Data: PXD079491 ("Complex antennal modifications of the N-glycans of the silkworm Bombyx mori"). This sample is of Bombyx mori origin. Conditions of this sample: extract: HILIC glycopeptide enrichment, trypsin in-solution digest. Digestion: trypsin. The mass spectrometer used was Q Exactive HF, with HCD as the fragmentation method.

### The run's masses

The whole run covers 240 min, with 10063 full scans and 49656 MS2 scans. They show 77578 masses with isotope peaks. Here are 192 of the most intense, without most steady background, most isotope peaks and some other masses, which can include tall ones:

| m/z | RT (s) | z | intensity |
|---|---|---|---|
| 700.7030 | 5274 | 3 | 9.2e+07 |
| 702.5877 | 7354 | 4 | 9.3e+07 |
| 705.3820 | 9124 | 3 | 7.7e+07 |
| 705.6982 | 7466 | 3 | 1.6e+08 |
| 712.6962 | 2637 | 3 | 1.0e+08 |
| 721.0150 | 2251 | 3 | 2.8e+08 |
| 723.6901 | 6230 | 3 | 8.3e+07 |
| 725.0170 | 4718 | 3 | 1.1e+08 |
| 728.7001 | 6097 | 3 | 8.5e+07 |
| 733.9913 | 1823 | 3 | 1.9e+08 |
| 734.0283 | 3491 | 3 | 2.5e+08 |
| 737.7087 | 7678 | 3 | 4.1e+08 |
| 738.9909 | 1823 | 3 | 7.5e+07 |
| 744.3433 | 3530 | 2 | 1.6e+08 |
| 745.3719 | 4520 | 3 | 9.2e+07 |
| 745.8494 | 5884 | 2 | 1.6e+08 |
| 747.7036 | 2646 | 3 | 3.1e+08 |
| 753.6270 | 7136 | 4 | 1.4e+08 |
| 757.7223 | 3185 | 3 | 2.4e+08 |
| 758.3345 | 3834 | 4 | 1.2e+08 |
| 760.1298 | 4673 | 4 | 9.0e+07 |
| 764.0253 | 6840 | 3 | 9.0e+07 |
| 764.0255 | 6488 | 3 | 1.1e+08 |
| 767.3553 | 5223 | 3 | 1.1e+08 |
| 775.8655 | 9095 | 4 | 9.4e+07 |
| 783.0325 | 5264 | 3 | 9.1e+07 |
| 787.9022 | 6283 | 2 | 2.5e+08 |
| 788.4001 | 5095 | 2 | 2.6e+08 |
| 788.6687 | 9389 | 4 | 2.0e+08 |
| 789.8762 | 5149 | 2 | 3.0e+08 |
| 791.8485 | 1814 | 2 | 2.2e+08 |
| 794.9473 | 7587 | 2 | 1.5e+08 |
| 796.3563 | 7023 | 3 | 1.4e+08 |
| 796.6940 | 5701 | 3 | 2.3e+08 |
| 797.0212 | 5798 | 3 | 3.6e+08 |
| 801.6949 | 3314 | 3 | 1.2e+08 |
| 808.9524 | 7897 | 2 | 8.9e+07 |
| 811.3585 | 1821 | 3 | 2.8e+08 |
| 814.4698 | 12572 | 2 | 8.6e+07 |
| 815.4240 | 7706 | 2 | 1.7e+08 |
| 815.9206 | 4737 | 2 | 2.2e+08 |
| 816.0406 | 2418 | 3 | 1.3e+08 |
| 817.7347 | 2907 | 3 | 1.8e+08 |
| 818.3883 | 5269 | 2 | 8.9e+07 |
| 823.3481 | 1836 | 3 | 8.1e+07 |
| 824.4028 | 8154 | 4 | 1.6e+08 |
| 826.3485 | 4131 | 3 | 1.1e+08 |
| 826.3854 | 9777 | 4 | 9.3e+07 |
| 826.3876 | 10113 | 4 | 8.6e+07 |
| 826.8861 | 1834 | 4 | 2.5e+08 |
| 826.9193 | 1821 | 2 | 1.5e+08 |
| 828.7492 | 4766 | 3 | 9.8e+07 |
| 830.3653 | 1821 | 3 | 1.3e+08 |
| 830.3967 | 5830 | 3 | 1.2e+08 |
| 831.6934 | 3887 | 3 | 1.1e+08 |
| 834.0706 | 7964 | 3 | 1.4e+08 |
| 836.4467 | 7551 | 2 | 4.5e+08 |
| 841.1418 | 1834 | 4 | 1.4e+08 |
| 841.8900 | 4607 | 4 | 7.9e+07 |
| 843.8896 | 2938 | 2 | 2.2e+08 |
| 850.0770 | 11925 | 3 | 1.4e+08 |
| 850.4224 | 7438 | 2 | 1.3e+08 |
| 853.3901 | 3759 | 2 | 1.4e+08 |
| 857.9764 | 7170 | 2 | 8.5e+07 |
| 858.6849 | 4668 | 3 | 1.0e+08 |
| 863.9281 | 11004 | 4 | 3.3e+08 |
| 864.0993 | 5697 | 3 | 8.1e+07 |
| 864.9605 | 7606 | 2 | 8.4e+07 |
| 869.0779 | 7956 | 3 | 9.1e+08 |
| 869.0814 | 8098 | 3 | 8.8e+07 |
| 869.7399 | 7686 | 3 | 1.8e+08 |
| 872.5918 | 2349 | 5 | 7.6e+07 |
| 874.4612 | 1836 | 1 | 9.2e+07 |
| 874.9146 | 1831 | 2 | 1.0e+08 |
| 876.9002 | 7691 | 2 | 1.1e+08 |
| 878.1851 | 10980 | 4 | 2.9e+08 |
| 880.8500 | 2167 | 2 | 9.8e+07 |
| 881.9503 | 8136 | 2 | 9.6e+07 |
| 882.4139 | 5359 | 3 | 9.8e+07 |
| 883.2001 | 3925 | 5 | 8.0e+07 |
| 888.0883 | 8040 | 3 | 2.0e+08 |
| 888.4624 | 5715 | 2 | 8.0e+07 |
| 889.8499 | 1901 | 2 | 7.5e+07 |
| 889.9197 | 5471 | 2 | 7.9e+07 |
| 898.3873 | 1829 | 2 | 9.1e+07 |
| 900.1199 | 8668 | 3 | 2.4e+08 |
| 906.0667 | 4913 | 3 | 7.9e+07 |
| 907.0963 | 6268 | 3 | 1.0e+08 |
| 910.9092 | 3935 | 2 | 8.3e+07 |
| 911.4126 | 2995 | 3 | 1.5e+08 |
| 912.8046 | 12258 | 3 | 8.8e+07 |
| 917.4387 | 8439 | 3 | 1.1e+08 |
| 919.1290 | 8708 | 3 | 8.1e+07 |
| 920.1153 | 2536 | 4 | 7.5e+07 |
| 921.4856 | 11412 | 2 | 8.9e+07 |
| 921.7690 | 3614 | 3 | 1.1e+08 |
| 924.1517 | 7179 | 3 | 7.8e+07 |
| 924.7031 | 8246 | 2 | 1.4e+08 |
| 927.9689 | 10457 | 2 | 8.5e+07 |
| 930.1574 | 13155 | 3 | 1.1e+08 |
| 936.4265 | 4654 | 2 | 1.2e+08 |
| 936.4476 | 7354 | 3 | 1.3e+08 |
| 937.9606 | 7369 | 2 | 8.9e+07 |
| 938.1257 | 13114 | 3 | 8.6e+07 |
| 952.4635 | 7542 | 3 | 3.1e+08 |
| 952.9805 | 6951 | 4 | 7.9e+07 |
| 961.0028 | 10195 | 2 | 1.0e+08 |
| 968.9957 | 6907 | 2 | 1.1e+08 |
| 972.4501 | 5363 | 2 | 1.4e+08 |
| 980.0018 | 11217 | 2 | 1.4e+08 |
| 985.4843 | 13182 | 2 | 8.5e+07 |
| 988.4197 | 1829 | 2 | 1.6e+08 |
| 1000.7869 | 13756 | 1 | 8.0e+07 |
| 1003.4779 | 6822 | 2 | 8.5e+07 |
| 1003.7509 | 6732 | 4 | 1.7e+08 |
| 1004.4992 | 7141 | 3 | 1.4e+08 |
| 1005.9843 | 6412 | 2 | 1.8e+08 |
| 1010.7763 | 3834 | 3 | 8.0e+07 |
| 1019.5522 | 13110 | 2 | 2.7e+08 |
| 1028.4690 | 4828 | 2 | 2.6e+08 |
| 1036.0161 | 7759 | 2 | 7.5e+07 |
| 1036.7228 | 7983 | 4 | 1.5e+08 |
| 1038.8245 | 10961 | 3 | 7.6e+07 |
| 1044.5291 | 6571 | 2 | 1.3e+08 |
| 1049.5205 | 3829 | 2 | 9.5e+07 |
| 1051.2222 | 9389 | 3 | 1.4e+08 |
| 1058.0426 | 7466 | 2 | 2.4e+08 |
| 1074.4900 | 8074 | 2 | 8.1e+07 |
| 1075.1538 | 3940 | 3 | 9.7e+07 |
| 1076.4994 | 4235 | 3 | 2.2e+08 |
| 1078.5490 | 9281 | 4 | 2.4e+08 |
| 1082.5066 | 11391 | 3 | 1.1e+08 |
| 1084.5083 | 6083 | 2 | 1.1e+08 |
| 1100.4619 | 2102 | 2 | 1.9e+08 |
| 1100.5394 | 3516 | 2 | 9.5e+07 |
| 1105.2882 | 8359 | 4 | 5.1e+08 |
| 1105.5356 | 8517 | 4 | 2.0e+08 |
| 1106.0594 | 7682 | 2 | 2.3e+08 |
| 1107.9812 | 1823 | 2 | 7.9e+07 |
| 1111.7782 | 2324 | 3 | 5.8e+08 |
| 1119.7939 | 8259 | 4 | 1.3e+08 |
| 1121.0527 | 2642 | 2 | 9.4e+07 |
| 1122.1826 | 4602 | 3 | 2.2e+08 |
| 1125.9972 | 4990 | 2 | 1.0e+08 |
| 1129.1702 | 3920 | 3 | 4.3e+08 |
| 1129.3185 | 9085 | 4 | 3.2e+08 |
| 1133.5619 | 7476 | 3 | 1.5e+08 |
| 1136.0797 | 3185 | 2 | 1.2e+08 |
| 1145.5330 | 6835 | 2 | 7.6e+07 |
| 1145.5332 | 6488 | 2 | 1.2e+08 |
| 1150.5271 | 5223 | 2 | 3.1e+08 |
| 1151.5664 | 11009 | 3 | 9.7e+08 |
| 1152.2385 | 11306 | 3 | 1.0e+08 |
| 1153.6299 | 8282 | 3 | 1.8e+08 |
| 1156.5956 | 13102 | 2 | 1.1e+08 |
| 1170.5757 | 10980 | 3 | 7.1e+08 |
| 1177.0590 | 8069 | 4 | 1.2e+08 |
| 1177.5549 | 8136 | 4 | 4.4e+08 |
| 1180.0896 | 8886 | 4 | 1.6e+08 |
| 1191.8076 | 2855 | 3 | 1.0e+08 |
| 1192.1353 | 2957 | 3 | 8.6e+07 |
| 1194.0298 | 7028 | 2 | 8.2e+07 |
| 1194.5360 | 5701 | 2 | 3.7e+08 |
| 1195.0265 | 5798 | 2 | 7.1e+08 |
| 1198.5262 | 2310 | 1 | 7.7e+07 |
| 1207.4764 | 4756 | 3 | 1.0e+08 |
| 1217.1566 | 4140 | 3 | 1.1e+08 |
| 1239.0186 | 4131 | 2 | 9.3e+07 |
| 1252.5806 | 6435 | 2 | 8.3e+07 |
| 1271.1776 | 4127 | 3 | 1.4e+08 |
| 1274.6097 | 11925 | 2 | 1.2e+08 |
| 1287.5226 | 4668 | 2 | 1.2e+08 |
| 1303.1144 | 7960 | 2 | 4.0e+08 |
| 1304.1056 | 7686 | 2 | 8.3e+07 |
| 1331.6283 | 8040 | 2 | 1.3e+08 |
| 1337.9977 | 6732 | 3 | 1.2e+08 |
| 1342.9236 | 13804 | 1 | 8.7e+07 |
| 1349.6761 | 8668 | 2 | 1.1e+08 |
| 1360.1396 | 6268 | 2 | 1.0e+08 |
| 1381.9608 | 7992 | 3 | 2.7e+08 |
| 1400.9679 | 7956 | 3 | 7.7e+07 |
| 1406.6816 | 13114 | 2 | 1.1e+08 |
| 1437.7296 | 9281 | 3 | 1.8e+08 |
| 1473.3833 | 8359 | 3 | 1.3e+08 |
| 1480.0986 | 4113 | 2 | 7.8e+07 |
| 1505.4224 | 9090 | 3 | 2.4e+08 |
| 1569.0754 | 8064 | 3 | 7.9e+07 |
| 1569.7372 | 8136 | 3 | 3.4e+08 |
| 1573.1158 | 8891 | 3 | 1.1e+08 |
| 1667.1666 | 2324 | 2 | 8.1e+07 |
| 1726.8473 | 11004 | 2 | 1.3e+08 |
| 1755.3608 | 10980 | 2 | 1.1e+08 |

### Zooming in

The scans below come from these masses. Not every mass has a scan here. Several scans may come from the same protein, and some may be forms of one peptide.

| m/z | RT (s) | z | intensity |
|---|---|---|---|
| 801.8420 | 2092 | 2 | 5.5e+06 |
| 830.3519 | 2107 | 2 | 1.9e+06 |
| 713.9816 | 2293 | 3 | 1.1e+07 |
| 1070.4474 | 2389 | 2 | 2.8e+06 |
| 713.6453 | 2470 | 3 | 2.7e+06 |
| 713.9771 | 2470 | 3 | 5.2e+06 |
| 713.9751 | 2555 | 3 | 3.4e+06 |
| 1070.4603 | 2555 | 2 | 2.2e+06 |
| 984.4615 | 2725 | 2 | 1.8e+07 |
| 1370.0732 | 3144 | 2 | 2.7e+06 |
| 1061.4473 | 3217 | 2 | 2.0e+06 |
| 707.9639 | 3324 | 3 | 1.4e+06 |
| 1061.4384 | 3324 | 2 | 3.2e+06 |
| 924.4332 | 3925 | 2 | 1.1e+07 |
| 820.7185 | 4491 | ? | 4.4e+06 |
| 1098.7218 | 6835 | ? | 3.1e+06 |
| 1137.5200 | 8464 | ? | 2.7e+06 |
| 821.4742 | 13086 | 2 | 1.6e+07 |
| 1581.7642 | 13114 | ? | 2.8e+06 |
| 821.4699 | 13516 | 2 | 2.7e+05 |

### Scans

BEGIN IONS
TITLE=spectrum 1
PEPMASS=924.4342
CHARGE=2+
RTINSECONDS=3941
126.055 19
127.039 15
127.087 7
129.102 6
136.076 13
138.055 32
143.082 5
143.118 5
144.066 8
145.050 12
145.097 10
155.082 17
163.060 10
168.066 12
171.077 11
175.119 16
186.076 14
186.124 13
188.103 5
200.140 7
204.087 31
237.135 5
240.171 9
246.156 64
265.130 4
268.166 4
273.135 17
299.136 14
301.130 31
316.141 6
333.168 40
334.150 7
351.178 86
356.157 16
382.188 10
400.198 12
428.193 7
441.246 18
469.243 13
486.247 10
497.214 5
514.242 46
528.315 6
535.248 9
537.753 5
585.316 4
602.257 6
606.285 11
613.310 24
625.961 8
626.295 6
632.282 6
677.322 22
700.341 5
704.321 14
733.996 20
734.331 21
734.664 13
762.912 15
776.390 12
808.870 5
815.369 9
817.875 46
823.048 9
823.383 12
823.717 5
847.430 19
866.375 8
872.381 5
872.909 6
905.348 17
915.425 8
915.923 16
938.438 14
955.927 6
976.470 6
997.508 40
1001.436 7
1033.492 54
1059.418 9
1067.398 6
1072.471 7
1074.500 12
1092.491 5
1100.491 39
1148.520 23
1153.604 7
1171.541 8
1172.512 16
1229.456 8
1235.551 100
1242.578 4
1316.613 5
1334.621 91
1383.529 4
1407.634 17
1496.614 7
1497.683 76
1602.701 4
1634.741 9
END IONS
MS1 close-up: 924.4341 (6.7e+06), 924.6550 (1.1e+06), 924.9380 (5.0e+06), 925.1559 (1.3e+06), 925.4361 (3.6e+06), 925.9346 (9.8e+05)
Peak labels:
| m/z | ion |
|---|---|
| 175.12 | y1 +R |
| 246.16 | y2 +A |
| 535.25 | y5 +SSD |
| 606.29 | y6 +A |
| 677.32 | y7 +A |
| 776.39 | y8 +V |
| 847.43 | y9 +A |
| 976.47 | y10 +E |
| 1033.49 | y11 +G |
| 1148.52 | y12 +D |
| 1235.55 | y13 +S |
| 1334.62 | y14 +V |
| 1497.68 | y15 +Y |
| 1634.74 | y16 +H |
| 817.88 | y16^2 |
| 351.18 | b3 +NVH |
| 514.24 | b4 +Y |
| 613.31 | b5 +V |
| 700.34 | b6 +S |
| 815.37 | b7 +D |
| 1001.44 | b9 +GE |
| 1072.47 | b10 +A |
| 1171.54 | b11 +V |
| 1242.58 | b12 +A |
| 1602.70 | b16 |
| 1316.61 | y14-H2O |
| 808.87 | y16-H2O^2 |
| 333.17 | b3-H2O |
| 334.15 | b3-NH3 |
| 497.21 | b4-NH3 |
| 186.12 | a2 |
| 486.25 | a4 |
| 585.32 | a5 |
| 915.43 | prec-H2O^2 |
| 915.92 | prec-NH3^2 |
| 143.08 | internal-AA |
| 237.14 | internal-VH |
| 273.14 | internal-HY-CO |
| 301.13 | internal-HY |
| 400.20 | internal-VHY |
| 136.08 | immonium Y |
Peptide: NVHYVSDGEAVAASSDAR - almost certain
Protein: Sericin 1-like (A0A8R2M074)

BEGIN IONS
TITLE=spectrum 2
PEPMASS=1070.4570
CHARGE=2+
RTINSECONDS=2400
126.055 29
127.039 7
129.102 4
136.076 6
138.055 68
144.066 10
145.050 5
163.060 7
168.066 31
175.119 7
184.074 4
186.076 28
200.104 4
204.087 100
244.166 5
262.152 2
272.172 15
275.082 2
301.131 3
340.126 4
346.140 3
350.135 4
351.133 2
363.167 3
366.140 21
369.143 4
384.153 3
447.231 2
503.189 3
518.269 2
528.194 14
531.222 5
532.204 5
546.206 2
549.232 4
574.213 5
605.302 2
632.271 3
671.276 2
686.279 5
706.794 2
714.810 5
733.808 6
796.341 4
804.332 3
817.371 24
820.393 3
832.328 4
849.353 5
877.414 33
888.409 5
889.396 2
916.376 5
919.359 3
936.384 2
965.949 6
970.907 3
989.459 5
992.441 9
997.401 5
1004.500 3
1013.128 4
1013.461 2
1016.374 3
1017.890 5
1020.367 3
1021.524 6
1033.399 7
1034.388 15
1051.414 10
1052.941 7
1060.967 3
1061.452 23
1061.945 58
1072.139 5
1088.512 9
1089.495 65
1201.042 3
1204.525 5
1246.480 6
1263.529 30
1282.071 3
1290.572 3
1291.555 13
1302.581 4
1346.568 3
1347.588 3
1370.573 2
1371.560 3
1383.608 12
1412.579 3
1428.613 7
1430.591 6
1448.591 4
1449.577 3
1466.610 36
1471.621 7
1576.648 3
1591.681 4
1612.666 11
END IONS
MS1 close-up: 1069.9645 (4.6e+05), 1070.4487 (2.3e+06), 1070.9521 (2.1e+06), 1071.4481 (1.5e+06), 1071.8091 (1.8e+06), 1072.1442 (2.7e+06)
Peak labels:
| m/z | ion |
|---|---|
| 175.12 | y1 +R |
| 262.15 | y2 +S |
| 447.23 | y4 +GQ |
| 518.27 | y5 +A |
| 605.30 | y6 +S |
| 820.39 | y9 +GSA |
| 877.41 | y10 +G |
| 992.44 | y11 +N(+0.98) |
| 1089.50 | y12 +P |
| 1204.53 | y13 +D |
| 1291.56 | y14 +S |
| 1428.61 | y15 +H |
| 714.81 | y15^2 |
| 1591.68 | y16 +Y |
| 796.34 | y16^2 |
| 970.91 | y19^2 +YAD |
| 200.10 | b2 +QA |
| 363.17 | b3 +Y |
| 549.23 | b5 +AD |
| 849.35 | b7 +YH |
| 936.38 | b8 +S |
| 1051.41 | b9 +D |
| 346.14 | b3-NH3 |
| 531.22 | b5-H2O |
| 532.20 | b5-NH3 |
| 832.33 | b7-NH3 |
| 919.36 | b8-NH3 |
| 1033.40 | b9-H2O |
| 1034.39 | b9-NH3 |
| 1061.45 | prec-H2O^2 |
| 1061.95 | prec-NH3^2 |
| 340.13 | internal-HSD |
| 350.14 | internal-YAD |
| 503.19 | internal-DYHS |
| 136.08 | immonium Y |
Peptide: QAYADYHSDPN(+0.98)GGSASAGQSR - almost certain
Protein: Sericin 1-like (A0A8R2M074)

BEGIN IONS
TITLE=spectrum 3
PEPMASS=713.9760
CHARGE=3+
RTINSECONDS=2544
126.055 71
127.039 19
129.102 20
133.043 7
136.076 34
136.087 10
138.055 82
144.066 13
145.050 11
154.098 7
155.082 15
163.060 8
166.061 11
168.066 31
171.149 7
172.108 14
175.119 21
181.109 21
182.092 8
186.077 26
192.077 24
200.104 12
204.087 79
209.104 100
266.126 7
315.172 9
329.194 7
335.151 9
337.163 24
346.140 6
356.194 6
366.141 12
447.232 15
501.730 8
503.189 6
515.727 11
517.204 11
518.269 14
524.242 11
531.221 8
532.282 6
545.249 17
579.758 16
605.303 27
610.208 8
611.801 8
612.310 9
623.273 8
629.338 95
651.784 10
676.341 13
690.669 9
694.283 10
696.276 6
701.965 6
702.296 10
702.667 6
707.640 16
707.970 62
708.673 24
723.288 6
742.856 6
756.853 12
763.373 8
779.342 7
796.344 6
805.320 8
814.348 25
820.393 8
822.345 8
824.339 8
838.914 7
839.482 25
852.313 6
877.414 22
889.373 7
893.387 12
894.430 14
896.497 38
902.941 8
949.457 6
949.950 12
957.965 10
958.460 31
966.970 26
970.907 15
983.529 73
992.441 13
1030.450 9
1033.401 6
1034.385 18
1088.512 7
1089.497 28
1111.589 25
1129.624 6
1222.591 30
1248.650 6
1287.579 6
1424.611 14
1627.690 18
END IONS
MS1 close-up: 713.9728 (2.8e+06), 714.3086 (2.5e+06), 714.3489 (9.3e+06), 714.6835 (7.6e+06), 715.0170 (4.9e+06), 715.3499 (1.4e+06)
The same neutral mass as scan 2, in a different charge state, but 2 min later. The peaks in common include scan 2's y5, y6, y9, y10, y11, y12, y16^2 and y19^2.
Peak labels:
| m/z | ion |
|---|---|
| 175.12 | y1 +R |
| 447.23 | y4 +GQS |
| 518.27 | y5 +A |
| 605.30 | y6 +S |
| 676.34 | y7 +A |
| 763.37 | y8 +S |
| 820.39 | y9 +G |
| 877.41 | y10 +G |
| 992.44 | y11 +N(+0.98) |
| 1089.50 | y12 +P |
| 545.25 | y12^2 |
| 796.34 | y16^2 |
| 889.37 | y18^2 +AD |
| 970.91 | y19^2 +Y |
| 200.10 | b2 +QA |
| 182.09 | b2-H2O |
| 346.14 | b3-NH3 |
| 531.22 | b5-H2O |
| 694.28 | b6-H2O |
| 1033.40 | b9-H2O |
| 1034.39 | b9-NH3 |
| 517.20 | b9-H2O^2 |
| 172.11 | a2 |
| 707.97 | prec-H2O^3 |
| 503.19 | internal-DYHS |
| 136.08 | immonium Y |
Peptide: QAYADYHSDPN(+0.98)GGSASAGQSR - almost certain
Protein: Sericin 1-like (A0A8R2M074)

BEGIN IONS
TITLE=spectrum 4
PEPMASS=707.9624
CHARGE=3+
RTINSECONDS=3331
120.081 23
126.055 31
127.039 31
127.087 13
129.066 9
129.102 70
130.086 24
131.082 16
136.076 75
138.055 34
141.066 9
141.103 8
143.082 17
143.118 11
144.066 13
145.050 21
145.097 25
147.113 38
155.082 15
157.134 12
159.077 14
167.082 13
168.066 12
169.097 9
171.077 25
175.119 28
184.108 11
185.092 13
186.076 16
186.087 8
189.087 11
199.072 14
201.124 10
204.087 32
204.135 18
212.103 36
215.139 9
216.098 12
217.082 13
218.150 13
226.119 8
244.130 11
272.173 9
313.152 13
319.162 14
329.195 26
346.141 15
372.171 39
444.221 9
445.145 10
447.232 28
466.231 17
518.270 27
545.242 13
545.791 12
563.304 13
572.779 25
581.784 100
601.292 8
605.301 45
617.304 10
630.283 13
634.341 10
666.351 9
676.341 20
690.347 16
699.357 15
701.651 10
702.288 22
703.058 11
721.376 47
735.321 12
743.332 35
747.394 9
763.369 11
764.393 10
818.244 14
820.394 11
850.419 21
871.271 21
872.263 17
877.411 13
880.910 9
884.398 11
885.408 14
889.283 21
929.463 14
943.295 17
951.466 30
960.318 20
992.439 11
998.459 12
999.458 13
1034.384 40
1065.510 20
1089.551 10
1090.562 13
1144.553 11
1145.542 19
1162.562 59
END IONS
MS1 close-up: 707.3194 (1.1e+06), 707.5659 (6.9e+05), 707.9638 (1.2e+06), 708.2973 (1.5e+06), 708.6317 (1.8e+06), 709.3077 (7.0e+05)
Relative to scan 2, this peptide measures about 18.03 Da lighter. The peaks in common include that scan's y1, y4, y5, y6, y9 and y10.
Peak labels:
| m/z | ion |
|---|---|
| 175.12 | y1 +R |
| 447.23 | y4 +GQS |
| 518.27 | y5 +A |
| 605.30 | y6 +S |
| 676.34 | y7 +A |
| 763.37 | y8 +S |
| 820.39 | y9 +G |
| 877.41 | y10 +G |
| 346.14 | b3 +(-17.03)-QAY |
| 1034.38 | b9 |
| 155.08 | a2 |
| 702.29 | prec-NH3^3 |
| 136.08 | immonium Y |
Peptide: (-17.03)-QAYADYHSDPNGGSASAGQSR - highly likely
Protein: Sericin 1-like (A0A8R2M074)

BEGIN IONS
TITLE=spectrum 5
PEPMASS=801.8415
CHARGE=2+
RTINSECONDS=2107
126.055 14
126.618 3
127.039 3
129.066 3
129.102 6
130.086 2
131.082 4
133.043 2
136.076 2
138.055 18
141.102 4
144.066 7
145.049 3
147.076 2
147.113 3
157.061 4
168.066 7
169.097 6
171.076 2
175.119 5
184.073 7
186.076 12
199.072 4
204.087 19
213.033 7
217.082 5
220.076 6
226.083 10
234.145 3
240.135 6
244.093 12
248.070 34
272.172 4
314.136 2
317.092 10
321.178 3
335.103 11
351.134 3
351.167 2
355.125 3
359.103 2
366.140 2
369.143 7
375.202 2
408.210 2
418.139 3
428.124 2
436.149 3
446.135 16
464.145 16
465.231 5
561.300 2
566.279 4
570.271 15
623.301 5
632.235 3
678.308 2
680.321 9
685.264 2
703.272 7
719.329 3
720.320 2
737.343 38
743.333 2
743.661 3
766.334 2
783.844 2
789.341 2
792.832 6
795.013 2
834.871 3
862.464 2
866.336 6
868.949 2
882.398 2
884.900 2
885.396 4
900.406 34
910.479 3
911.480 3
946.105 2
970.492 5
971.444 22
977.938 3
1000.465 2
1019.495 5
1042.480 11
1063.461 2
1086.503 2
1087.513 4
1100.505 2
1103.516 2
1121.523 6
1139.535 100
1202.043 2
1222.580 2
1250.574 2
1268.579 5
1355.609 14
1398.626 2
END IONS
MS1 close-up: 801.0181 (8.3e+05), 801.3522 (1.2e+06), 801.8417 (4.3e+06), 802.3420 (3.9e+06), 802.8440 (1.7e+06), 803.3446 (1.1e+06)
Peak labels:
| m/z | ion |
|---|---|
| 147.11 | y1 +K |
| 234.15 | y2 +S |
| 321.18 | y3 +S |
| 408.21 | y4 +S |
| 465.23 | y5 +G |
| 566.28 | y6 +T |
| 623.30 | y7 +G |
| 680.32 | y8 +G |
| 737.34 | y9 +G |
| 900.41 | y10 +Y |
| 971.44 | y11 +A |
| 1042.48 | y12 +A |
| 1139.54 | y13 +P |
| 570.27 | y13^2 |
| 1268.58 | y14 +E |
| 1355.61 | y15 +S |
| 678.31 | y15^2 |
| 248.07 | b2 +SC(+57.02) |
| 335.10 | b3 +S |
| 464.15 | b4 +E |
| 632.24 | b6 +PA |
| 703.27 | b7 +A |
| 866.34 | b8 +Y |
| 129.10 | y1-H2O |
| 130.09 | y1-NH3 |
| 719.33 | y9-H2O |
| 720.32 | y9-NH3 |
| 882.40 | y10-H2O |
| 1121.52 | y13-H2O |
| 1250.57 | y14-H2O |
| 317.09 | b3-H2O |
| 446.14 | b4-H2O |
| 685.26 | b7-H2O |
| 220.08 | a2 |
| 436.15 | a4 |
| 792.83 | prec-H2O^2 |
| 141.10 | internal-PA-CO |
| 169.10 | internal-PA |
| 199.07 | internal-SE-H2O |
| 217.08 | internal-SE |
| 240.14 | internal-PAA |
| 314.14 | internal-SEP |
| 133.04 | immonium C(cam) |
| 136.08 | immonium Y |
Peptide: SC(+57.02)SEPAAYGGGTGSSSK - almost certain
Protein: Salivary cysteine-rich peptide (692973, Q2F5L7)

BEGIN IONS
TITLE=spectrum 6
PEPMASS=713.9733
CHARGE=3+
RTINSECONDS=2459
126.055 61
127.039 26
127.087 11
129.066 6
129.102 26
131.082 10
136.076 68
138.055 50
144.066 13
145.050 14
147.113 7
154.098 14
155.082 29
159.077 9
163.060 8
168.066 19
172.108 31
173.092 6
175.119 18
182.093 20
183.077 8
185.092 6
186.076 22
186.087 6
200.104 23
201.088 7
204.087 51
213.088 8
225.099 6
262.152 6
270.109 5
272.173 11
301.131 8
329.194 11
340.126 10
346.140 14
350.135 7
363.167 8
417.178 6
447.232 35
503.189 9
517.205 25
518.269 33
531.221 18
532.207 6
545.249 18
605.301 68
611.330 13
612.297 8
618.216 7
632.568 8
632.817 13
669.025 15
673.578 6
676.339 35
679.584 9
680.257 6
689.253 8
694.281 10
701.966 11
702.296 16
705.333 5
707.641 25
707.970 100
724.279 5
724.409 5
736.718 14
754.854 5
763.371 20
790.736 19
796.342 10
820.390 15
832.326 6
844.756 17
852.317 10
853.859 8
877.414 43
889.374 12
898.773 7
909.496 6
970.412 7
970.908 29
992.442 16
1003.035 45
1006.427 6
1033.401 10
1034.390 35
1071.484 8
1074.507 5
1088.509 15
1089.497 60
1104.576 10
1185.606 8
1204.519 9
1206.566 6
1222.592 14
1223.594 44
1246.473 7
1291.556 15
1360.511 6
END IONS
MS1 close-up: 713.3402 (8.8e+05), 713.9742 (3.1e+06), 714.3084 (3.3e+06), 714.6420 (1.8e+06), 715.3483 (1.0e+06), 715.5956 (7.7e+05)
Same neutral mass as scan 2, in a different charge state. Shared peaks include scan 2's y9, y10, y11, y12, y13, y14, y16^2 and y19^2.
Peak labels:
| m/z | ion |
|---|---|
| 175.12 | y1 +R |
| 262.15 | y2 +S |
| 447.23 | y4 +GQ |
| 518.27 | y5 +A |
| 605.30 | y6 +S |
| 676.34 | y7 +A |
| 763.37 | y8 +S |
| 820.39 | y9 +G |
| 877.41 | y10 +G |
| 992.44 | y11 +N(+0.98) |
| 1089.50 | y12 +P |
| 545.25 | y12^2 |
| 1204.52 | y13 +D |
| 1291.56 | y14 +S |
| 796.34 | y16^2 +YH |
| 853.86 | y17^2 +D |
| 889.37 | y18^2 +A |
| 970.91 | y19^2 +Y |
| 1006.43 | y20^2 +A |
| 200.10 | b2 +QA |
| 363.17 | b3 +Y |
| 1071.48 | y12-H2O |
| 182.09 | b2-H2O |
| 183.08 | b2-NH3 |
| 346.14 | b3-NH3 |
| 417.18 | b4-NH3 |
| 531.22 | b5-H2O |
| 532.21 | b5-NH3 |
| 694.28 | b6-H2O |
| 832.33 | b7-NH3 |
| 1033.40 | b9-H2O |
| 1034.39 | b9-NH3 |
| 517.21 | b9-H2O^2 |
| 1246.47 | b11-NH3 |
| 1360.51 | b13-NH3 |
| 724.28 | b14-NH3^2 |
| 172.11 | a2 |
| 707.97 | prec-H2O^3 |
| 129.07 | internal-AG |
| 131.08 | internal-SA-CO |
| 159.08 | internal-SA |
| 185.09 | internal-DP-CO |
| 186.09 | internal-GQ |
| 213.09 | internal-DP |
| 225.10 | internal-HS |
| 270.11 | internal-PN(+0.98)G |
| 301.13 | internal-YH |
| 340.13 | internal-HSD |
| 350.14 | internal-YAD |
| 503.19 | internal-DYHS |
| 136.08 | immonium Y |
Peptide: QAYADYHSDPN(+0.98)GGSASAGQSR - almost certain
Protein: Sericin 1-like (A0A8R2M074)

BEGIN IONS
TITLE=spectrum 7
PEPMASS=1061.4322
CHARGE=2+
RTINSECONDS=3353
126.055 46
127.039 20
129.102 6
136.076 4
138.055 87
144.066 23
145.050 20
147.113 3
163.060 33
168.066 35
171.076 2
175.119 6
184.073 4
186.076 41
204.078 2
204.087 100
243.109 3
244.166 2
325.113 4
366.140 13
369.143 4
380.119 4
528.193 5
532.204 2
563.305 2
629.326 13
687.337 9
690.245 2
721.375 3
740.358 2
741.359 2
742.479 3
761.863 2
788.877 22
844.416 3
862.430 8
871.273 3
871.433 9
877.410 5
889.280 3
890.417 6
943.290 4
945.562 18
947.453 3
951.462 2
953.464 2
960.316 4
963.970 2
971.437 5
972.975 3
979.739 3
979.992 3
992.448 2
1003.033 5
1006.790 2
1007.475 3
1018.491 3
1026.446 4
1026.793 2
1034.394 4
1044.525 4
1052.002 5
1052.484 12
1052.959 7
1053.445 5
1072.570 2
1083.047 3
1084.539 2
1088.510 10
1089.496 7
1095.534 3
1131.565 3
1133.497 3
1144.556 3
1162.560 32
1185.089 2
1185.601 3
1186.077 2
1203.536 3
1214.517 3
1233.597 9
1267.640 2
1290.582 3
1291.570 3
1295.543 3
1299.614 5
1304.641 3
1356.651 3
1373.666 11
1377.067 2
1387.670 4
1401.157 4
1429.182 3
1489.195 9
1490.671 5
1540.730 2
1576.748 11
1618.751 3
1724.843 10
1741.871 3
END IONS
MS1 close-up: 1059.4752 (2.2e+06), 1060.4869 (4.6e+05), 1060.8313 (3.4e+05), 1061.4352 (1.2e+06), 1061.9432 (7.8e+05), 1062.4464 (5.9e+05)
Same neutral mass as scan 4, in a different charge state and at about the same time. The peaks in common include scan 4's b9, y1 and y10.
Peak labels:
| m/z | ion |
|---|---|
| 175.12 | y1 +R |
| 877.41 | y10 |
| 1088.51 | y12 +PN |
| 1203.54 | y13 +D |
| 532.20 | b5 |
| 1034.39 | b9 |
| 136.08 | immonium Y |
Peptide: (-17.03)-QAYADYHSDPNGGSASAGQSR - highly likely
Protein: Sericin 1-like (A0A8R2M074)

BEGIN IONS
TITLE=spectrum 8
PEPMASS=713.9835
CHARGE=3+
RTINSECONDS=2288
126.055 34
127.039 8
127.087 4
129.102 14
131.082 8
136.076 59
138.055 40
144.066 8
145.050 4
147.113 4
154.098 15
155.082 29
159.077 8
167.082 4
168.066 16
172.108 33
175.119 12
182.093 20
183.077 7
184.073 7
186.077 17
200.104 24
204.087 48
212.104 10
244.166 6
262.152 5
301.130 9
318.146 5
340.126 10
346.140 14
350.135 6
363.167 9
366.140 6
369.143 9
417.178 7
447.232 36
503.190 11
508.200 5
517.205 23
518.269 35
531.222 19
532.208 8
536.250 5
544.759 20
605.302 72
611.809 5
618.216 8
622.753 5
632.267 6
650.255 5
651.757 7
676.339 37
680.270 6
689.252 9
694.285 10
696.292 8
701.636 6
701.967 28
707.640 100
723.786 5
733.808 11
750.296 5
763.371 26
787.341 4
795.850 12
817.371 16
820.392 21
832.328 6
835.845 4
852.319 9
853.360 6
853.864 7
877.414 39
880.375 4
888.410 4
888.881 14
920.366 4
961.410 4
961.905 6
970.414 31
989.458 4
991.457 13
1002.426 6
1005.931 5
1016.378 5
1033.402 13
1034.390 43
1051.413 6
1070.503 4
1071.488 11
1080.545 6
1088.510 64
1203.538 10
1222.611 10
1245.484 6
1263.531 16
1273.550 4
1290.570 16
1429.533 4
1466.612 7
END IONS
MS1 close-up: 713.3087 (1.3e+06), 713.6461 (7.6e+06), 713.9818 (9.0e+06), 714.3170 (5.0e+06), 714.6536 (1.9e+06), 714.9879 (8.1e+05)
Peak labels:
| m/z | ion |
|---|---|
| 175.12 | y1 +R |
| 262.15 | y2 +S |
| 447.23 | y4 +GQ |
| 518.27 | y5 +A |
| 605.30 | y6 +S |
| 676.34 | y7 +A |
| 763.37 | y8 +S |
| 820.39 | y9 +G |
| 877.41 | y10 +G |
| 991.46 | y11 +N |
| 1088.51 | y12 +P |
| 544.76 | y12^2 |
| 1203.54 | y13 +D |
| 1290.57 | y14 +S |
| 795.85 | y16^2 +YH |
| 853.36 | y17^2 +D |
| 888.88 | y18^2 +A |
| 970.41 | y19^2 +Y |
| 1005.93 | y20^2 +A |
| 200.10 | b2 +QA |
| 363.17 | b3 +Y |
| 1051.41 | b9 |
| 1070.50 | y12-H2O |
| 1071.49 | y12-NH3 |
| 536.25 | y12-NH3^2 |
| 1273.55 | y14-NH3 |
| 787.34 | y16-NH3^2 |
| 880.38 | y18-NH3^2 |
| 961.41 | y19-H2O^2 |
| 961.91 | y19-NH3^2 |
| 182.09 | b2-H2O |
| 183.08 | b2-NH3 |
| 346.14 | b3-NH3 |
| 417.18 | b4-NH3 |
| 531.22 | b5-H2O |
| 532.21 | b5-NH3 |
| 694.29 | b6-H2O |
| 832.33 | b7-NH3 |
| 1033.40 | b9-H2O |
| 1034.39 | b9-NH3 |
| 517.21 | b9-H2O^2 |
| 1245.48 | b11-NH3 |
| 622.75 | b11-H2O^2 |
| 651.76 | b12-NH3^2 |
| 680.27 | b13-NH3^2 |
| 723.79 | b14-NH3^2 |
| 172.11 | a2 |
| 707.64 | prec-H2O^3 |
| 131.08 | internal-SA-CO |
| 159.08 | internal-SA |
| 212.10 | internal-PN |
| 301.13 | internal-YH |
| 340.13 | internal-HSD |
| 350.14 | internal-YAD |
| 503.19 | internal-DYHS |
| 136.08 | immonium Y |
| 853.86 | y17^2 iso1 |
Peptide: QAYADYHSDPNGGSASAGQSR via the M+1 peak - almost certain
Protein: Sericin 1-like (A0A8R2M074)

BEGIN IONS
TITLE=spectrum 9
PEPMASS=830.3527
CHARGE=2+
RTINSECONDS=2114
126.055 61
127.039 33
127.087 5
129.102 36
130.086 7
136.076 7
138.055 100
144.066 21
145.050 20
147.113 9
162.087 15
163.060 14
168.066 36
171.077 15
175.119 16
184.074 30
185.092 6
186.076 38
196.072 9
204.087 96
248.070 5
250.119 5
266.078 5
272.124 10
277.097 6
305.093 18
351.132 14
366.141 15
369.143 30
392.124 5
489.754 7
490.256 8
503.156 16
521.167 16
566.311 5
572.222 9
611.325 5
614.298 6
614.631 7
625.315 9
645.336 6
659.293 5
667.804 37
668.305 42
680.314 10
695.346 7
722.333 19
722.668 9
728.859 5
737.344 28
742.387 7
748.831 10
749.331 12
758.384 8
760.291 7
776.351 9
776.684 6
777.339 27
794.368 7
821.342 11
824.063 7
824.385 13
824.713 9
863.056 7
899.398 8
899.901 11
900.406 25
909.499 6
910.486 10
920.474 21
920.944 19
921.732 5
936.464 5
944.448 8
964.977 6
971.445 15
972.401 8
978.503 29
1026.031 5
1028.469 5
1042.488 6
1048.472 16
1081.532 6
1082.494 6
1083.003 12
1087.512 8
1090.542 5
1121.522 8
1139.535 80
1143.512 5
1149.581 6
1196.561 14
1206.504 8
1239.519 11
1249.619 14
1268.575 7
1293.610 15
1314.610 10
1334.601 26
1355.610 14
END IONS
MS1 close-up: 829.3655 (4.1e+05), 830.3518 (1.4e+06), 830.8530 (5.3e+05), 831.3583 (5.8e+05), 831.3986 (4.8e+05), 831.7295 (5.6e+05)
Relative to scan 5, the neutral mass is about 57.02 Da heavier. The peaks in common include scan 5's y8, y9, y10, y11, y12, y13, y14 and y15. Moved by the same mass: scan 5's b2 to 305.09, b3 to 392.12, b4 to 521.17, b7 to 760.29.
Peak labels:
| m/z | ion |
|---|---|
| 147.11 | y1 +K |
| 680.31 | y8 |
| 737.34 | y9 +G |
| 900.41 | y10 +Y |
| 971.45 | y11 +A |
| 1042.49 | y12 +A |
| 1139.54 | y13 +P |
| 1268.58 | y14 +E |
| 1355.61 | y15 +S |
| 305.09 | b2 +(+57.02)-SC(+57.02) |
| 392.12 | b3 +S |
| 521.17 | b4 +E |
| 760.29 | b7 +PAA |
| 129.10 | y1-H2O |
| 130.09 | y1-NH3 |
| 1121.52 | y13-H2O |
| 503.16 | b4-H2O |
| 277.10 | a2 |
| 821.34 | prec-H2O^2 |
| 136.08 | immonium Y |
Peptide: (+57.02)-SC(+57.02)SEPAAYGGGTGSSSK - highly likely
Protein: Salivary cysteine-rich peptide (692973, Q2F5L7)

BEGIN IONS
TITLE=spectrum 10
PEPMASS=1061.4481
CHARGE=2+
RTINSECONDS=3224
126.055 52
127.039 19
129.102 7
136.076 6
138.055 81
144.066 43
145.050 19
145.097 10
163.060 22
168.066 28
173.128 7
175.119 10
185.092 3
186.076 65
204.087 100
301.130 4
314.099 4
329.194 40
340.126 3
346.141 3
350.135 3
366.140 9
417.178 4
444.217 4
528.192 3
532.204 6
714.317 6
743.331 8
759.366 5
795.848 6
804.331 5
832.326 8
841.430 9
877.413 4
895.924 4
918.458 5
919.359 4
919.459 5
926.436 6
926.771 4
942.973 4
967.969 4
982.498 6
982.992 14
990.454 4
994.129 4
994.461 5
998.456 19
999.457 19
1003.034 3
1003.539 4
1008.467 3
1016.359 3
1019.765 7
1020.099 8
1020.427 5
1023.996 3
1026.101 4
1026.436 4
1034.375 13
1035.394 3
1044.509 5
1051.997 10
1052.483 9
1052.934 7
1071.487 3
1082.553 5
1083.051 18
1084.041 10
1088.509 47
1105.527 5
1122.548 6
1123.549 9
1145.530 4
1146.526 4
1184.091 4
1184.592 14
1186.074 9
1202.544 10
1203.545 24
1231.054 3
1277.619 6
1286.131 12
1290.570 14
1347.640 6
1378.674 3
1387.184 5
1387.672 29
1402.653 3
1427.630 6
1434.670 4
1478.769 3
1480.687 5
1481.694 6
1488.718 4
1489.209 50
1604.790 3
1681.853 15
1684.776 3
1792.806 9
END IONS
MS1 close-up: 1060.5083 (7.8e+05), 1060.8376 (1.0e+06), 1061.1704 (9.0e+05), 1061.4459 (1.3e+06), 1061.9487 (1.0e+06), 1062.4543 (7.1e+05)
Same neutral mass as scan 4, at another charge, but 2 min earlier. The peaks in common include scan 4's b3, y1 and y10.
Peak labels:
| m/z | ion |
|---|---|
| 175.12 | y1 +R |
| 877.41 | y10 |
| 1088.51 | y12 +PN |
| 1203.55 | y13 +D |
| 1290.57 | y14 +S |
| 1427.63 | y15 +H |
| 714.32 | y15^2 |
| 795.85 | y16^2 +Y |
| 346.14 | b3 +(-17.03)-QAY |
| 417.18 | b4 +A |
| 532.20 | b5 +D |
| 832.33 | b7 +YH |
| 919.36 | b8 +S |
| 1071.49 | y12-NH3 |
| 804.33 | a7 |
| 1052.93 | prec-NH3^2 |
| 136.08 | immonium Y |
Peptide: (-17.03)-QAYADYHSDPNGGSASAGQSR - highly likely
Protein: Sericin 1-like (A0A8R2M074)

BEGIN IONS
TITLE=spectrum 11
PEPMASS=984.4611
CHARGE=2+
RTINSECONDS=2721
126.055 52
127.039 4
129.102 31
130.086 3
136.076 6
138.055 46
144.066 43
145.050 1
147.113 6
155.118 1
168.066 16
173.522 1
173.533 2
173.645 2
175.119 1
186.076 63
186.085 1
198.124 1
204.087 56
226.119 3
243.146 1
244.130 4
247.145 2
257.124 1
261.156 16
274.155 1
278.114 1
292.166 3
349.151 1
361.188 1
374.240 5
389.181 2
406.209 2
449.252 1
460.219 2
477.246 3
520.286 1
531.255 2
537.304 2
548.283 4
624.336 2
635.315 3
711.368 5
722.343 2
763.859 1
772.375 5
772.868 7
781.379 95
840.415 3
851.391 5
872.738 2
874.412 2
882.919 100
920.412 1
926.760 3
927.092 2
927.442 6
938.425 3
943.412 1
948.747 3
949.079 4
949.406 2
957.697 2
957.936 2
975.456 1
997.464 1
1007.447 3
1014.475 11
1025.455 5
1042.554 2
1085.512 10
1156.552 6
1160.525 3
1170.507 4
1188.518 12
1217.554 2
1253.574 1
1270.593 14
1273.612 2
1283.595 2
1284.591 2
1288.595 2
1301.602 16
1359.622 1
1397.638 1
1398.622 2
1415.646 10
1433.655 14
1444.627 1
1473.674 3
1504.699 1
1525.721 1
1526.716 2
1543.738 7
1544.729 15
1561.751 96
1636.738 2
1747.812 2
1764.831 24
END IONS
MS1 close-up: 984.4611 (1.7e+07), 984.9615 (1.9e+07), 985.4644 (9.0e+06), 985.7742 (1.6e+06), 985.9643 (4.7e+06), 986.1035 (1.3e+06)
Peak labels:
| m/z | ion |
|---|---|
| 147.11 | y1 +K |
| 261.16 | y2 +N |
| 374.24 | y3 +L |
| 537.30 | y4 +Y |
| 624.34 | y5 +S |
| 711.37 | y6 +S |
| 840.42 | y7 +E |
| 927.44 | y8 +S |
| 1014.48 | y9 +S |
| 1085.51 | y10 +A |
| 1156.55 | y11 +A |
| 1270.59 | y12 +N |
| 1433.66 | y13 +Y |
| 292.17 | b2 +KY |
| 406.21 | b3 +N |
| 477.25 | b4 +A |
| 548.28 | b5 +A |
| 635.32 | b6 +S |
| 722.34 | b7 +S |
| 851.39 | b8 +E |
| 938.43 | b9 +S |
| 1025.46 | b10 +S |
| 1188.52 | b11 +Y |
| 1301.60 | b12 +L |
| 1415.65 | b13 +N |
| 129.10 | y1-H2O |
| 130.09 | y1-NH3 |
| 243.15 | y2-H2O |
| 244.13 | y2-NH3 |
| 1253.57 | y12-NH3 |
| 274.16 | b2-H2O |
| 389.18 | b3-NH3 |
| 460.22 | b4-NH3 |
| 531.26 | b5-NH3 |
| 920.41 | b9-H2O |
| 1007.45 | b10-H2O |
| 1170.51 | b11-H2O |
| 1283.60 | b12-H2O |
| 1397.64 | b13-H2O |
| 1398.62 | b13-NH3 |
| 449.25 | a4 |
| 520.29 | a5 |
| 997.46 | a10 |
| 1160.53 | a11 |
| 1273.61 | a12 |
| 138.06 | HexNAc fragment oxonium |
| 144.07 | HexNAc fragment oxonium |
| 168.07 | HexNAc-2H2O oxonium |
| 186.08 | HexNAc-H2O oxonium |
| 204.09 | HexNAc oxonium |
| 781.38 | Y0^2 |
| 882.92 | Y1^2 |
| 1561.75 | Y0 |
| 1764.83 | Y1 |
| 257.12 | internal-NAA |
| 278.11 | internal-YN |
| 349.15 | internal-YNA |
| 136.08 | immonium Y |
| 1284.59 | b12-H2O iso1 |
Peptide: KYNAASSESSYLNK and O-linked sugar of composition HexNAc2 (+406.159 Da), position not fixed by the fragments - highly likely
Protein: Sericin 1-like (A0A8R2M074)

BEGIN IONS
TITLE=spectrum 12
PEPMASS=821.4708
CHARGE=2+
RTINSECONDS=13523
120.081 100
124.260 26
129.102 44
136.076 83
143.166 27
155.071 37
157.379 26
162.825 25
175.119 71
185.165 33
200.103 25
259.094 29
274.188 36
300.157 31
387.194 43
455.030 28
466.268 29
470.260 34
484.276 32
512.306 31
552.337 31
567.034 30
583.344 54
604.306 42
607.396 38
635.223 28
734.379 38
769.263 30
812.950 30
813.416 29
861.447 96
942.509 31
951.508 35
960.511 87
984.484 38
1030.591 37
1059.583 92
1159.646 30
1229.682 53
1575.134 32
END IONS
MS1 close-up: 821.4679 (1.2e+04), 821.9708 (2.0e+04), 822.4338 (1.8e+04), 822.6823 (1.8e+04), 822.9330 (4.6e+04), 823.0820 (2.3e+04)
Peak labels:
| m/z | ion |
|---|---|
| 175.12 | y1 +R |
| 274.19 | y2 +V |
| 604.31 | y5 +TND |
| 861.45 | y8 +GTV |
| 960.51 | y9 +V |
| 1059.58 | y10 +V |
| 1229.68 | y12 +AV |
| 300.16 | b3 +EGL |
| 484.28 | b5 +IA |
| 583.34 | b6 +V |
| 942.51 | y9-H2O |
| 466.27 | b5-H2O |
| 812.95 | prec-NH3^2 |
Peptide: EGLIAVVVGTVTNDVR - almost certain
Protein: Large ribosomal subunit protein eL18 (RpL18, Q5UAS1)

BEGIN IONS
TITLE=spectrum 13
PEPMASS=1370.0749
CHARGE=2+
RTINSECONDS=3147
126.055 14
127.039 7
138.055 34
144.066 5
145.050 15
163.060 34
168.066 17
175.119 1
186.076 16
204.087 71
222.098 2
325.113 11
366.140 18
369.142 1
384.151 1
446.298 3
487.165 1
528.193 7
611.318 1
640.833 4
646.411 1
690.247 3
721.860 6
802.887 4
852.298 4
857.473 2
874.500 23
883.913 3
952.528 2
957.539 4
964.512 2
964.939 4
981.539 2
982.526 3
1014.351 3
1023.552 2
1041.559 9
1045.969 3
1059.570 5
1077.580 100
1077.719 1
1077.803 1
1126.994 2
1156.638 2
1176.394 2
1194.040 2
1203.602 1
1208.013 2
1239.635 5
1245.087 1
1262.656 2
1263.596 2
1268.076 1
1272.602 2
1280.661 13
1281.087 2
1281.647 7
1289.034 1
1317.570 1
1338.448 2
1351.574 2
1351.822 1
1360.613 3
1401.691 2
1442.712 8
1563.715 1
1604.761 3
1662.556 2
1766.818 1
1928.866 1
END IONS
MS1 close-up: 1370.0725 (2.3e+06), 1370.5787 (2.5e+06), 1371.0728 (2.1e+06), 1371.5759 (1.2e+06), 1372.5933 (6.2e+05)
Peak labels:
| m/z | ion |
|---|---|
| 446.30 | y4 |
| 646.41 | y6 +SI |
| 611.32 | b6-H2O |
| 138.06 | HexNAc fragment oxonium |
| 144.07 | HexNAc fragment oxonium |
| 168.07 | HexNAc-2H2O oxonium |
| 186.08 | HexNAc-H2O oxonium |
| 204.09 | HexNAc oxonium |
| 366.14 | HexHexNAc oxonium |
| 528.19 | Hex2HexNAc oxonium |
| 640.83 | Y2^2 |
| 721.86 | Y3^2 |
| 802.89 | Y4^2 |
| 874.50 | Y0 |
| 883.91 | Y5^2 |
| 1077.58 | Y1 |
| 1280.66 | Y2 |
| 1442.71 | Y3 |
| 1604.76 | Y4 |
| 1766.82 | Y5 |
Peptide: N(+1864.63)NSISIVK - highly likely
Protein: Uncharacterized protein (A0A8R2DKY0)

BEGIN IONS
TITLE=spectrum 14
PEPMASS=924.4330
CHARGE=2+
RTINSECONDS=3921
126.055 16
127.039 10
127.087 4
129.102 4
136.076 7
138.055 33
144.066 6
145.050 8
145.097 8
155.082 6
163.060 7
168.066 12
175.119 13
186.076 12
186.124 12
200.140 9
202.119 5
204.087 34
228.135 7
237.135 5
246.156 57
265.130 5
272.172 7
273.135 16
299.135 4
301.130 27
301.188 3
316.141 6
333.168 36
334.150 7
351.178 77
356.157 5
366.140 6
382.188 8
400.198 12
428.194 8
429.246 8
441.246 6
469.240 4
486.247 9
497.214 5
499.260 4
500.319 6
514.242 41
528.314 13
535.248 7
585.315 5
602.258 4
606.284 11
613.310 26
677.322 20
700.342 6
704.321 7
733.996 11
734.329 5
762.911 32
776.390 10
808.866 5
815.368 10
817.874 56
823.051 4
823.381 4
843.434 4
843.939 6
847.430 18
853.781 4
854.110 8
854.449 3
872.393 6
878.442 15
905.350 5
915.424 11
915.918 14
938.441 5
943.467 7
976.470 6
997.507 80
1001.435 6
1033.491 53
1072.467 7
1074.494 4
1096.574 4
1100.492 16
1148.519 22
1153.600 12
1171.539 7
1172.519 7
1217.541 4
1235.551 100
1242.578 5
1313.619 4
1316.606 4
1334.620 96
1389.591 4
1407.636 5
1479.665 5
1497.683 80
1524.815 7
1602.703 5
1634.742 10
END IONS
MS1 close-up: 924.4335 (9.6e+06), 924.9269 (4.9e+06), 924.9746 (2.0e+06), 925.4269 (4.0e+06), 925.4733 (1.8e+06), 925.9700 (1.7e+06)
The same precursor as scan 1 and at about the same time. Recurring here: that scan's y10, y11, y12, y13, y14, y15, y16 and y16^2.
Peak labels:
| m/z | ion |
|---|---|
| 175.12 | y1 +R |
| 246.16 | y2 +A |
| 535.25 | y5 +SSD |
| 606.28 | y6 +A |
| 677.32 | y7 +A |
| 776.39 | y8 +V |
| 847.43 | y9 +A |
| 976.47 | y10 +E |
| 1033.49 | y11 +G |
| 1148.52 | y12 +D |
| 1235.55 | y13 +S |
| 1334.62 | y14 +V |
| 1497.68 | y15 +Y |
| 1634.74 | y16 +H |
| 817.87 | y16^2 |
| 351.18 | b3 +NVH |
| 514.24 | b4 +Y |
| 613.31 | b5 +V |
| 700.34 | b6 +S |
| 815.37 | b7 +D |
| 872.39 | b8 +G |
| 1001.44 | b9 +E |
| 1072.47 | b10 +A |
| 1171.54 | b11 +V |
| 1242.58 | b12 +A |
| 1313.62 | b13 +A |
| 1602.70 | b16 +SSD |
| 1217.54 | y13-H2O |
| 1316.61 | y14-H2O |
| 1479.67 | y15-H2O |
| 808.87 | y16-H2O^2 |
| 333.17 | b3-H2O |
| 334.15 | b3-NH3 |
| 497.21 | b4-NH3 |
| 186.12 | a2 |
| 486.25 | a4 |
| 585.32 | a5 |
| 915.42 | prec-H2O^2 |
| 915.92 | prec-NH3^2 |
| 237.14 | internal-VH |
| 273.14 | internal-HY-CO |
| 301.13 | internal-HY |
| 400.20 | internal-VHY |
| 136.08 | immonium Y |
Peptide: NVHYVSDGEAVAASSDAR - almost certain
Protein: Sericin 1-like (A0A8R2M074)

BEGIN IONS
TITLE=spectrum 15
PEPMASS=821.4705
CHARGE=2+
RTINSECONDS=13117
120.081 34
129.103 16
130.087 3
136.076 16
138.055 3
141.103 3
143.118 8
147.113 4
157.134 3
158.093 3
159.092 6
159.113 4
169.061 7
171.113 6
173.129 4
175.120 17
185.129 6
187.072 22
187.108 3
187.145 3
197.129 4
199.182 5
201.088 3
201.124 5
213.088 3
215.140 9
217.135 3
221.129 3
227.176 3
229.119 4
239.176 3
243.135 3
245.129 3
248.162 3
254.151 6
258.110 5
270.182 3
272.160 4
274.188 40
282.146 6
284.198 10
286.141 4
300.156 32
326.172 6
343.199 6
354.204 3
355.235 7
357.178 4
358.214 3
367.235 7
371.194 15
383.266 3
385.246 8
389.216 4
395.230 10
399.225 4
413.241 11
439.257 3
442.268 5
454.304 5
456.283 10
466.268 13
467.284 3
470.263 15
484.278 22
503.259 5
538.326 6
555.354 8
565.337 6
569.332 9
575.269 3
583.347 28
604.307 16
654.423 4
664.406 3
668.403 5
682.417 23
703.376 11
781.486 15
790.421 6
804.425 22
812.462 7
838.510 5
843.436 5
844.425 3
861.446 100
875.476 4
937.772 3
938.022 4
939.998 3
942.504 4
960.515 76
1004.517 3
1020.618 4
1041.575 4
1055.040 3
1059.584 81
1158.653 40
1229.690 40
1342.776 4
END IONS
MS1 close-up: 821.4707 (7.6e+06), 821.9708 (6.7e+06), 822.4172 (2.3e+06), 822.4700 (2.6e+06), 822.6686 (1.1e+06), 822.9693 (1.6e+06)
The same precursor as scan 12, but 7 min earlier. Recurring here: that scan's b6, y1, y2, y5, y8, y9, y10 and y12.
Peak labels:
| m/z | ion |
|---|---|
| 175.12 | y1 +R |
| 274.19 | y2 +V |
| 389.22 | y3 +D |
| 503.26 | y4 +N |
| 604.31 | y5 +T |
| 703.38 | y6 +V |
| 804.43 | y7 +T |
| 861.45 | y8 +G |
| 960.52 | y9 +V |
| 1059.58 | y10 +V |
| 1158.65 | y11 +V |
| 1229.69 | y12 +A |
| 1342.78 | y13 +I |
| 187.07 | b2 +EG |
| 300.16 | b3 +L |
| 413.24 | b4 +I |
| 484.28 | b5 +A |
| 583.35 | b6 +V |
| 682.42 | b7 +V |
| 781.49 | b8 +V |
| 838.51 | b9 +G |
| 158.09 | y1-NH3 |
| 843.44 | y8-H2O |
| 844.43 | y8-NH3 |
| 942.50 | y9-H2O |
| 1041.58 | y10-H2O |
| 169.06 | b2-H2O |
| 282.15 | b3-H2O |
| 395.23 | b4-H2O |
| 466.27 | b5-H2O |
| 565.34 | b6-H2O |
| 664.41 | b7-H2O |
| 1020.62 | b11-H2O |
| 272.16 | a3 |
| 385.25 | a4 |
| 456.28 | a5 |
| 555.35 | a6 |
| 654.42 | a7 |
| 812.46 | prec-H2O^2 |
| 143.12 | internal-GL-CO |
| 157.13 | internal-IA-CO |
| 171.11 | internal-GL |
| 173.13 | internal-TV-CO |
| 185.13 | internal-IA |
| 199.18 | internal-LI-CO |
| 201.12 | internal-TV |
| 227.18 | internal-LI |
| 270.18 | internal-AVV |
| 284.20 | internal-GLI |
| 355.24 | internal-GLIA |
| 383.27 | internal-IAVV |
Peptide: EGLIAVVVGTVTNDVR - almost certain
Protein: Large ribosomal subunit protein eL18 (RpL18, Q5UAS1)

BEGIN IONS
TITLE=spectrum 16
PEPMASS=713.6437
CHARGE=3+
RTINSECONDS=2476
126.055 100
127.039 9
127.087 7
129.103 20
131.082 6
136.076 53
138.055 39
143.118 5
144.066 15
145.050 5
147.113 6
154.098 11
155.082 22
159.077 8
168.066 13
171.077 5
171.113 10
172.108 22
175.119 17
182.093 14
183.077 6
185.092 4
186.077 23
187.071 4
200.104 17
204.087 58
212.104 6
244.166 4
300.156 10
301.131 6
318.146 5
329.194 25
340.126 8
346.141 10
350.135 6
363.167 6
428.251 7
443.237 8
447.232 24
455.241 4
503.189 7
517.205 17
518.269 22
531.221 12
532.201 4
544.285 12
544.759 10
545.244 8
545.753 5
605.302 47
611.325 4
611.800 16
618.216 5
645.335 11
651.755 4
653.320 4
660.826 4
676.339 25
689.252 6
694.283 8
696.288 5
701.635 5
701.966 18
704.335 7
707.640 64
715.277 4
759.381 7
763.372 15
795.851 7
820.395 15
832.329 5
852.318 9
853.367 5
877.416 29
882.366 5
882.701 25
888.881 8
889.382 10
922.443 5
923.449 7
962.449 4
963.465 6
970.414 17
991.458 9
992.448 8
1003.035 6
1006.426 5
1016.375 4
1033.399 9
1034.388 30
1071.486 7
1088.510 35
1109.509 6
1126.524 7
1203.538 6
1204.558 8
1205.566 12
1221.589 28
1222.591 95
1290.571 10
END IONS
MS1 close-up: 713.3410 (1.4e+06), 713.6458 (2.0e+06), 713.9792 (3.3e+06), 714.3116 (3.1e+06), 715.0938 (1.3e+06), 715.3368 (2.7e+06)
Against scan 6, the neutral mass is about 0.99 Da lighter. Shared peaks include that scan's y1, y4, y5, y6, y7, y8, y9 and y10. Shifted by that mass, divided by the ion's charge: scan 6's y11 to 991.46, y12 to 1088.51, y12^2 to 544.76, y13 to 1203.54, y14 to 1290.57.
Peak labels:
| m/z | ion |
|---|---|
| 175.12 | y1 +R |
| 447.23 | y4 +GQS |
| 518.27 | y5 +A |
| 605.30 | y6 +S |
| 676.34 | y7 +A |
| 763.37 | y8 +S |
| 820.40 | y9 +G |
| 877.42 | y10 +G |
| 991.46 | y11 +N |
| 1088.51 | y12 +P |
| 544.76 | y12^2 |
| 1203.54 | y13 +D |
| 1290.57 | y14 +S |
| 795.85 | y16^2 +YH |
| 853.37 | y17^2 +D |
| 888.88 | y18^2 +A |
| 970.41 | y19^2 +Y |
| 200.10 | b2 +QA |
| 363.17 | b3 +Y |
| 1071.49 | y12-NH3 |
| 182.09 | b2-H2O |
| 183.08 | b2-NH3 |
| 346.14 | b3-NH3 |
| 531.22 | b5-H2O |
| 532.20 | b5-NH3 |
| 694.28 | b6-H2O |
| 832.33 | b7-NH3 |
| 1033.40 | b9-H2O |
| 1034.39 | b9-NH3 |
| 517.21 | b9-H2O^2 |
| 651.76 | b12-NH3^2 |
| 172.11 | a2 |
| 707.64 | prec-H2O^3 |
| 131.08 | internal-SA-CO |
| 159.08 | internal-SA |
| 187.07 | internal-AD |
| 212.10 | internal-PN |
| 301.13 | internal-YH |
| 340.13 | internal-HSD |
| 350.14 | internal-YAD |
| 503.19 | internal-DYHS |
| 136.08 | immonium Y |
| 889.38 | y18^2 iso1 |
Peptide: QAYADYHSDPNGGSASAGQSR - almost certain
Protein: Sericin 1-like (A0A8R2M074)

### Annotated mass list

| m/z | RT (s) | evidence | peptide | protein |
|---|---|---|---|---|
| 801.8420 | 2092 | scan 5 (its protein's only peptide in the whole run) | SC(+57.02)SEPAAYGGGTGSSSK | Salivary cysteine-rich peptide (Q2F5L7) (rests on one peptide) |
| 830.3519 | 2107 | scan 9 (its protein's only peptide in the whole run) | (+57.02)-SC(+57.02)SEPAAYGGGTGSSSK | Salivary cysteine-rich peptide (Q2F5L7) (rests on one peptide) |
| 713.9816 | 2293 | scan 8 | QAYADYHSDPNGGSASAGQSR via the M+1 peak | Sericin 1-like (A0A8R2M074) |
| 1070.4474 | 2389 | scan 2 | QAYADYHSDPN(+0.98)GGSASAGQSR | Sericin 1-like (A0A8R2M074) |
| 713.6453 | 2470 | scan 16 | QAYADYHSDPNGGSASAGQSR | Sericin 1-like (A0A8R2M074) |
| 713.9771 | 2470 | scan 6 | QAYADYHSDPN(+0.98)GGSASAGQSR | Sericin 1-like (A0A8R2M074) |
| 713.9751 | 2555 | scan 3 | QAYADYHSDPN(+0.98)GGSASAGQSR | Sericin 1-like (A0A8R2M074) |
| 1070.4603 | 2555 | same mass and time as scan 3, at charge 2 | QAYADYHSDPN(+0.98)GGSASAGQSR | Sericin 1-like (A0A8R2M074) |
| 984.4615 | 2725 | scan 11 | KYNAASSESSYLNK, carrying O-linked sugar of composition HexNAc2 (+406.159 Da) at an undetermined site | Sericin 1-like (A0A8R2M074) |
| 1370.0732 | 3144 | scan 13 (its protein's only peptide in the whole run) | N(+1864.63)NSISIVK | Uncharacterized protein (A0A8R2DKY0) (rests on one peptide) |
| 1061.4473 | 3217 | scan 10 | (-17.03)-QAYADYHSDPNGGSASAGQSR | Sericin 1-like (A0A8R2M074) |
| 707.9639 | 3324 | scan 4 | (-17.03)-QAYADYHSDPNGGSASAGQSR | Sericin 1-like (A0A8R2M074) |
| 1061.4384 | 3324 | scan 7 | (-17.03)-QAYADYHSDPNGGSASAGQSR | Sericin 1-like (A0A8R2M074) |
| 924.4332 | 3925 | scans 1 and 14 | NVHYVSDGEAVAASSDAR | Sericin 1-like (A0A8R2M074) |
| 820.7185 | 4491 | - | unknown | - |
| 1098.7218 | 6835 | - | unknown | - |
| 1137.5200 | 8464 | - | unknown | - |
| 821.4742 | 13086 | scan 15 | EGLIAVVVGTVTNDVR | RpL18 |
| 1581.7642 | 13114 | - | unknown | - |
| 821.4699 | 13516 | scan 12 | EGLIAVVVGTVTNDVR | RpL18 |

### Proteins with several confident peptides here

- Scans 1, 2, 3, 4, 6, 7, 8, 10, 11, 14 and 16: 3 peptides of Sericin 1-like (A0A8R2M074). These scans cover residues 36-49, 94-114 and 122-139 of its 3385 residues.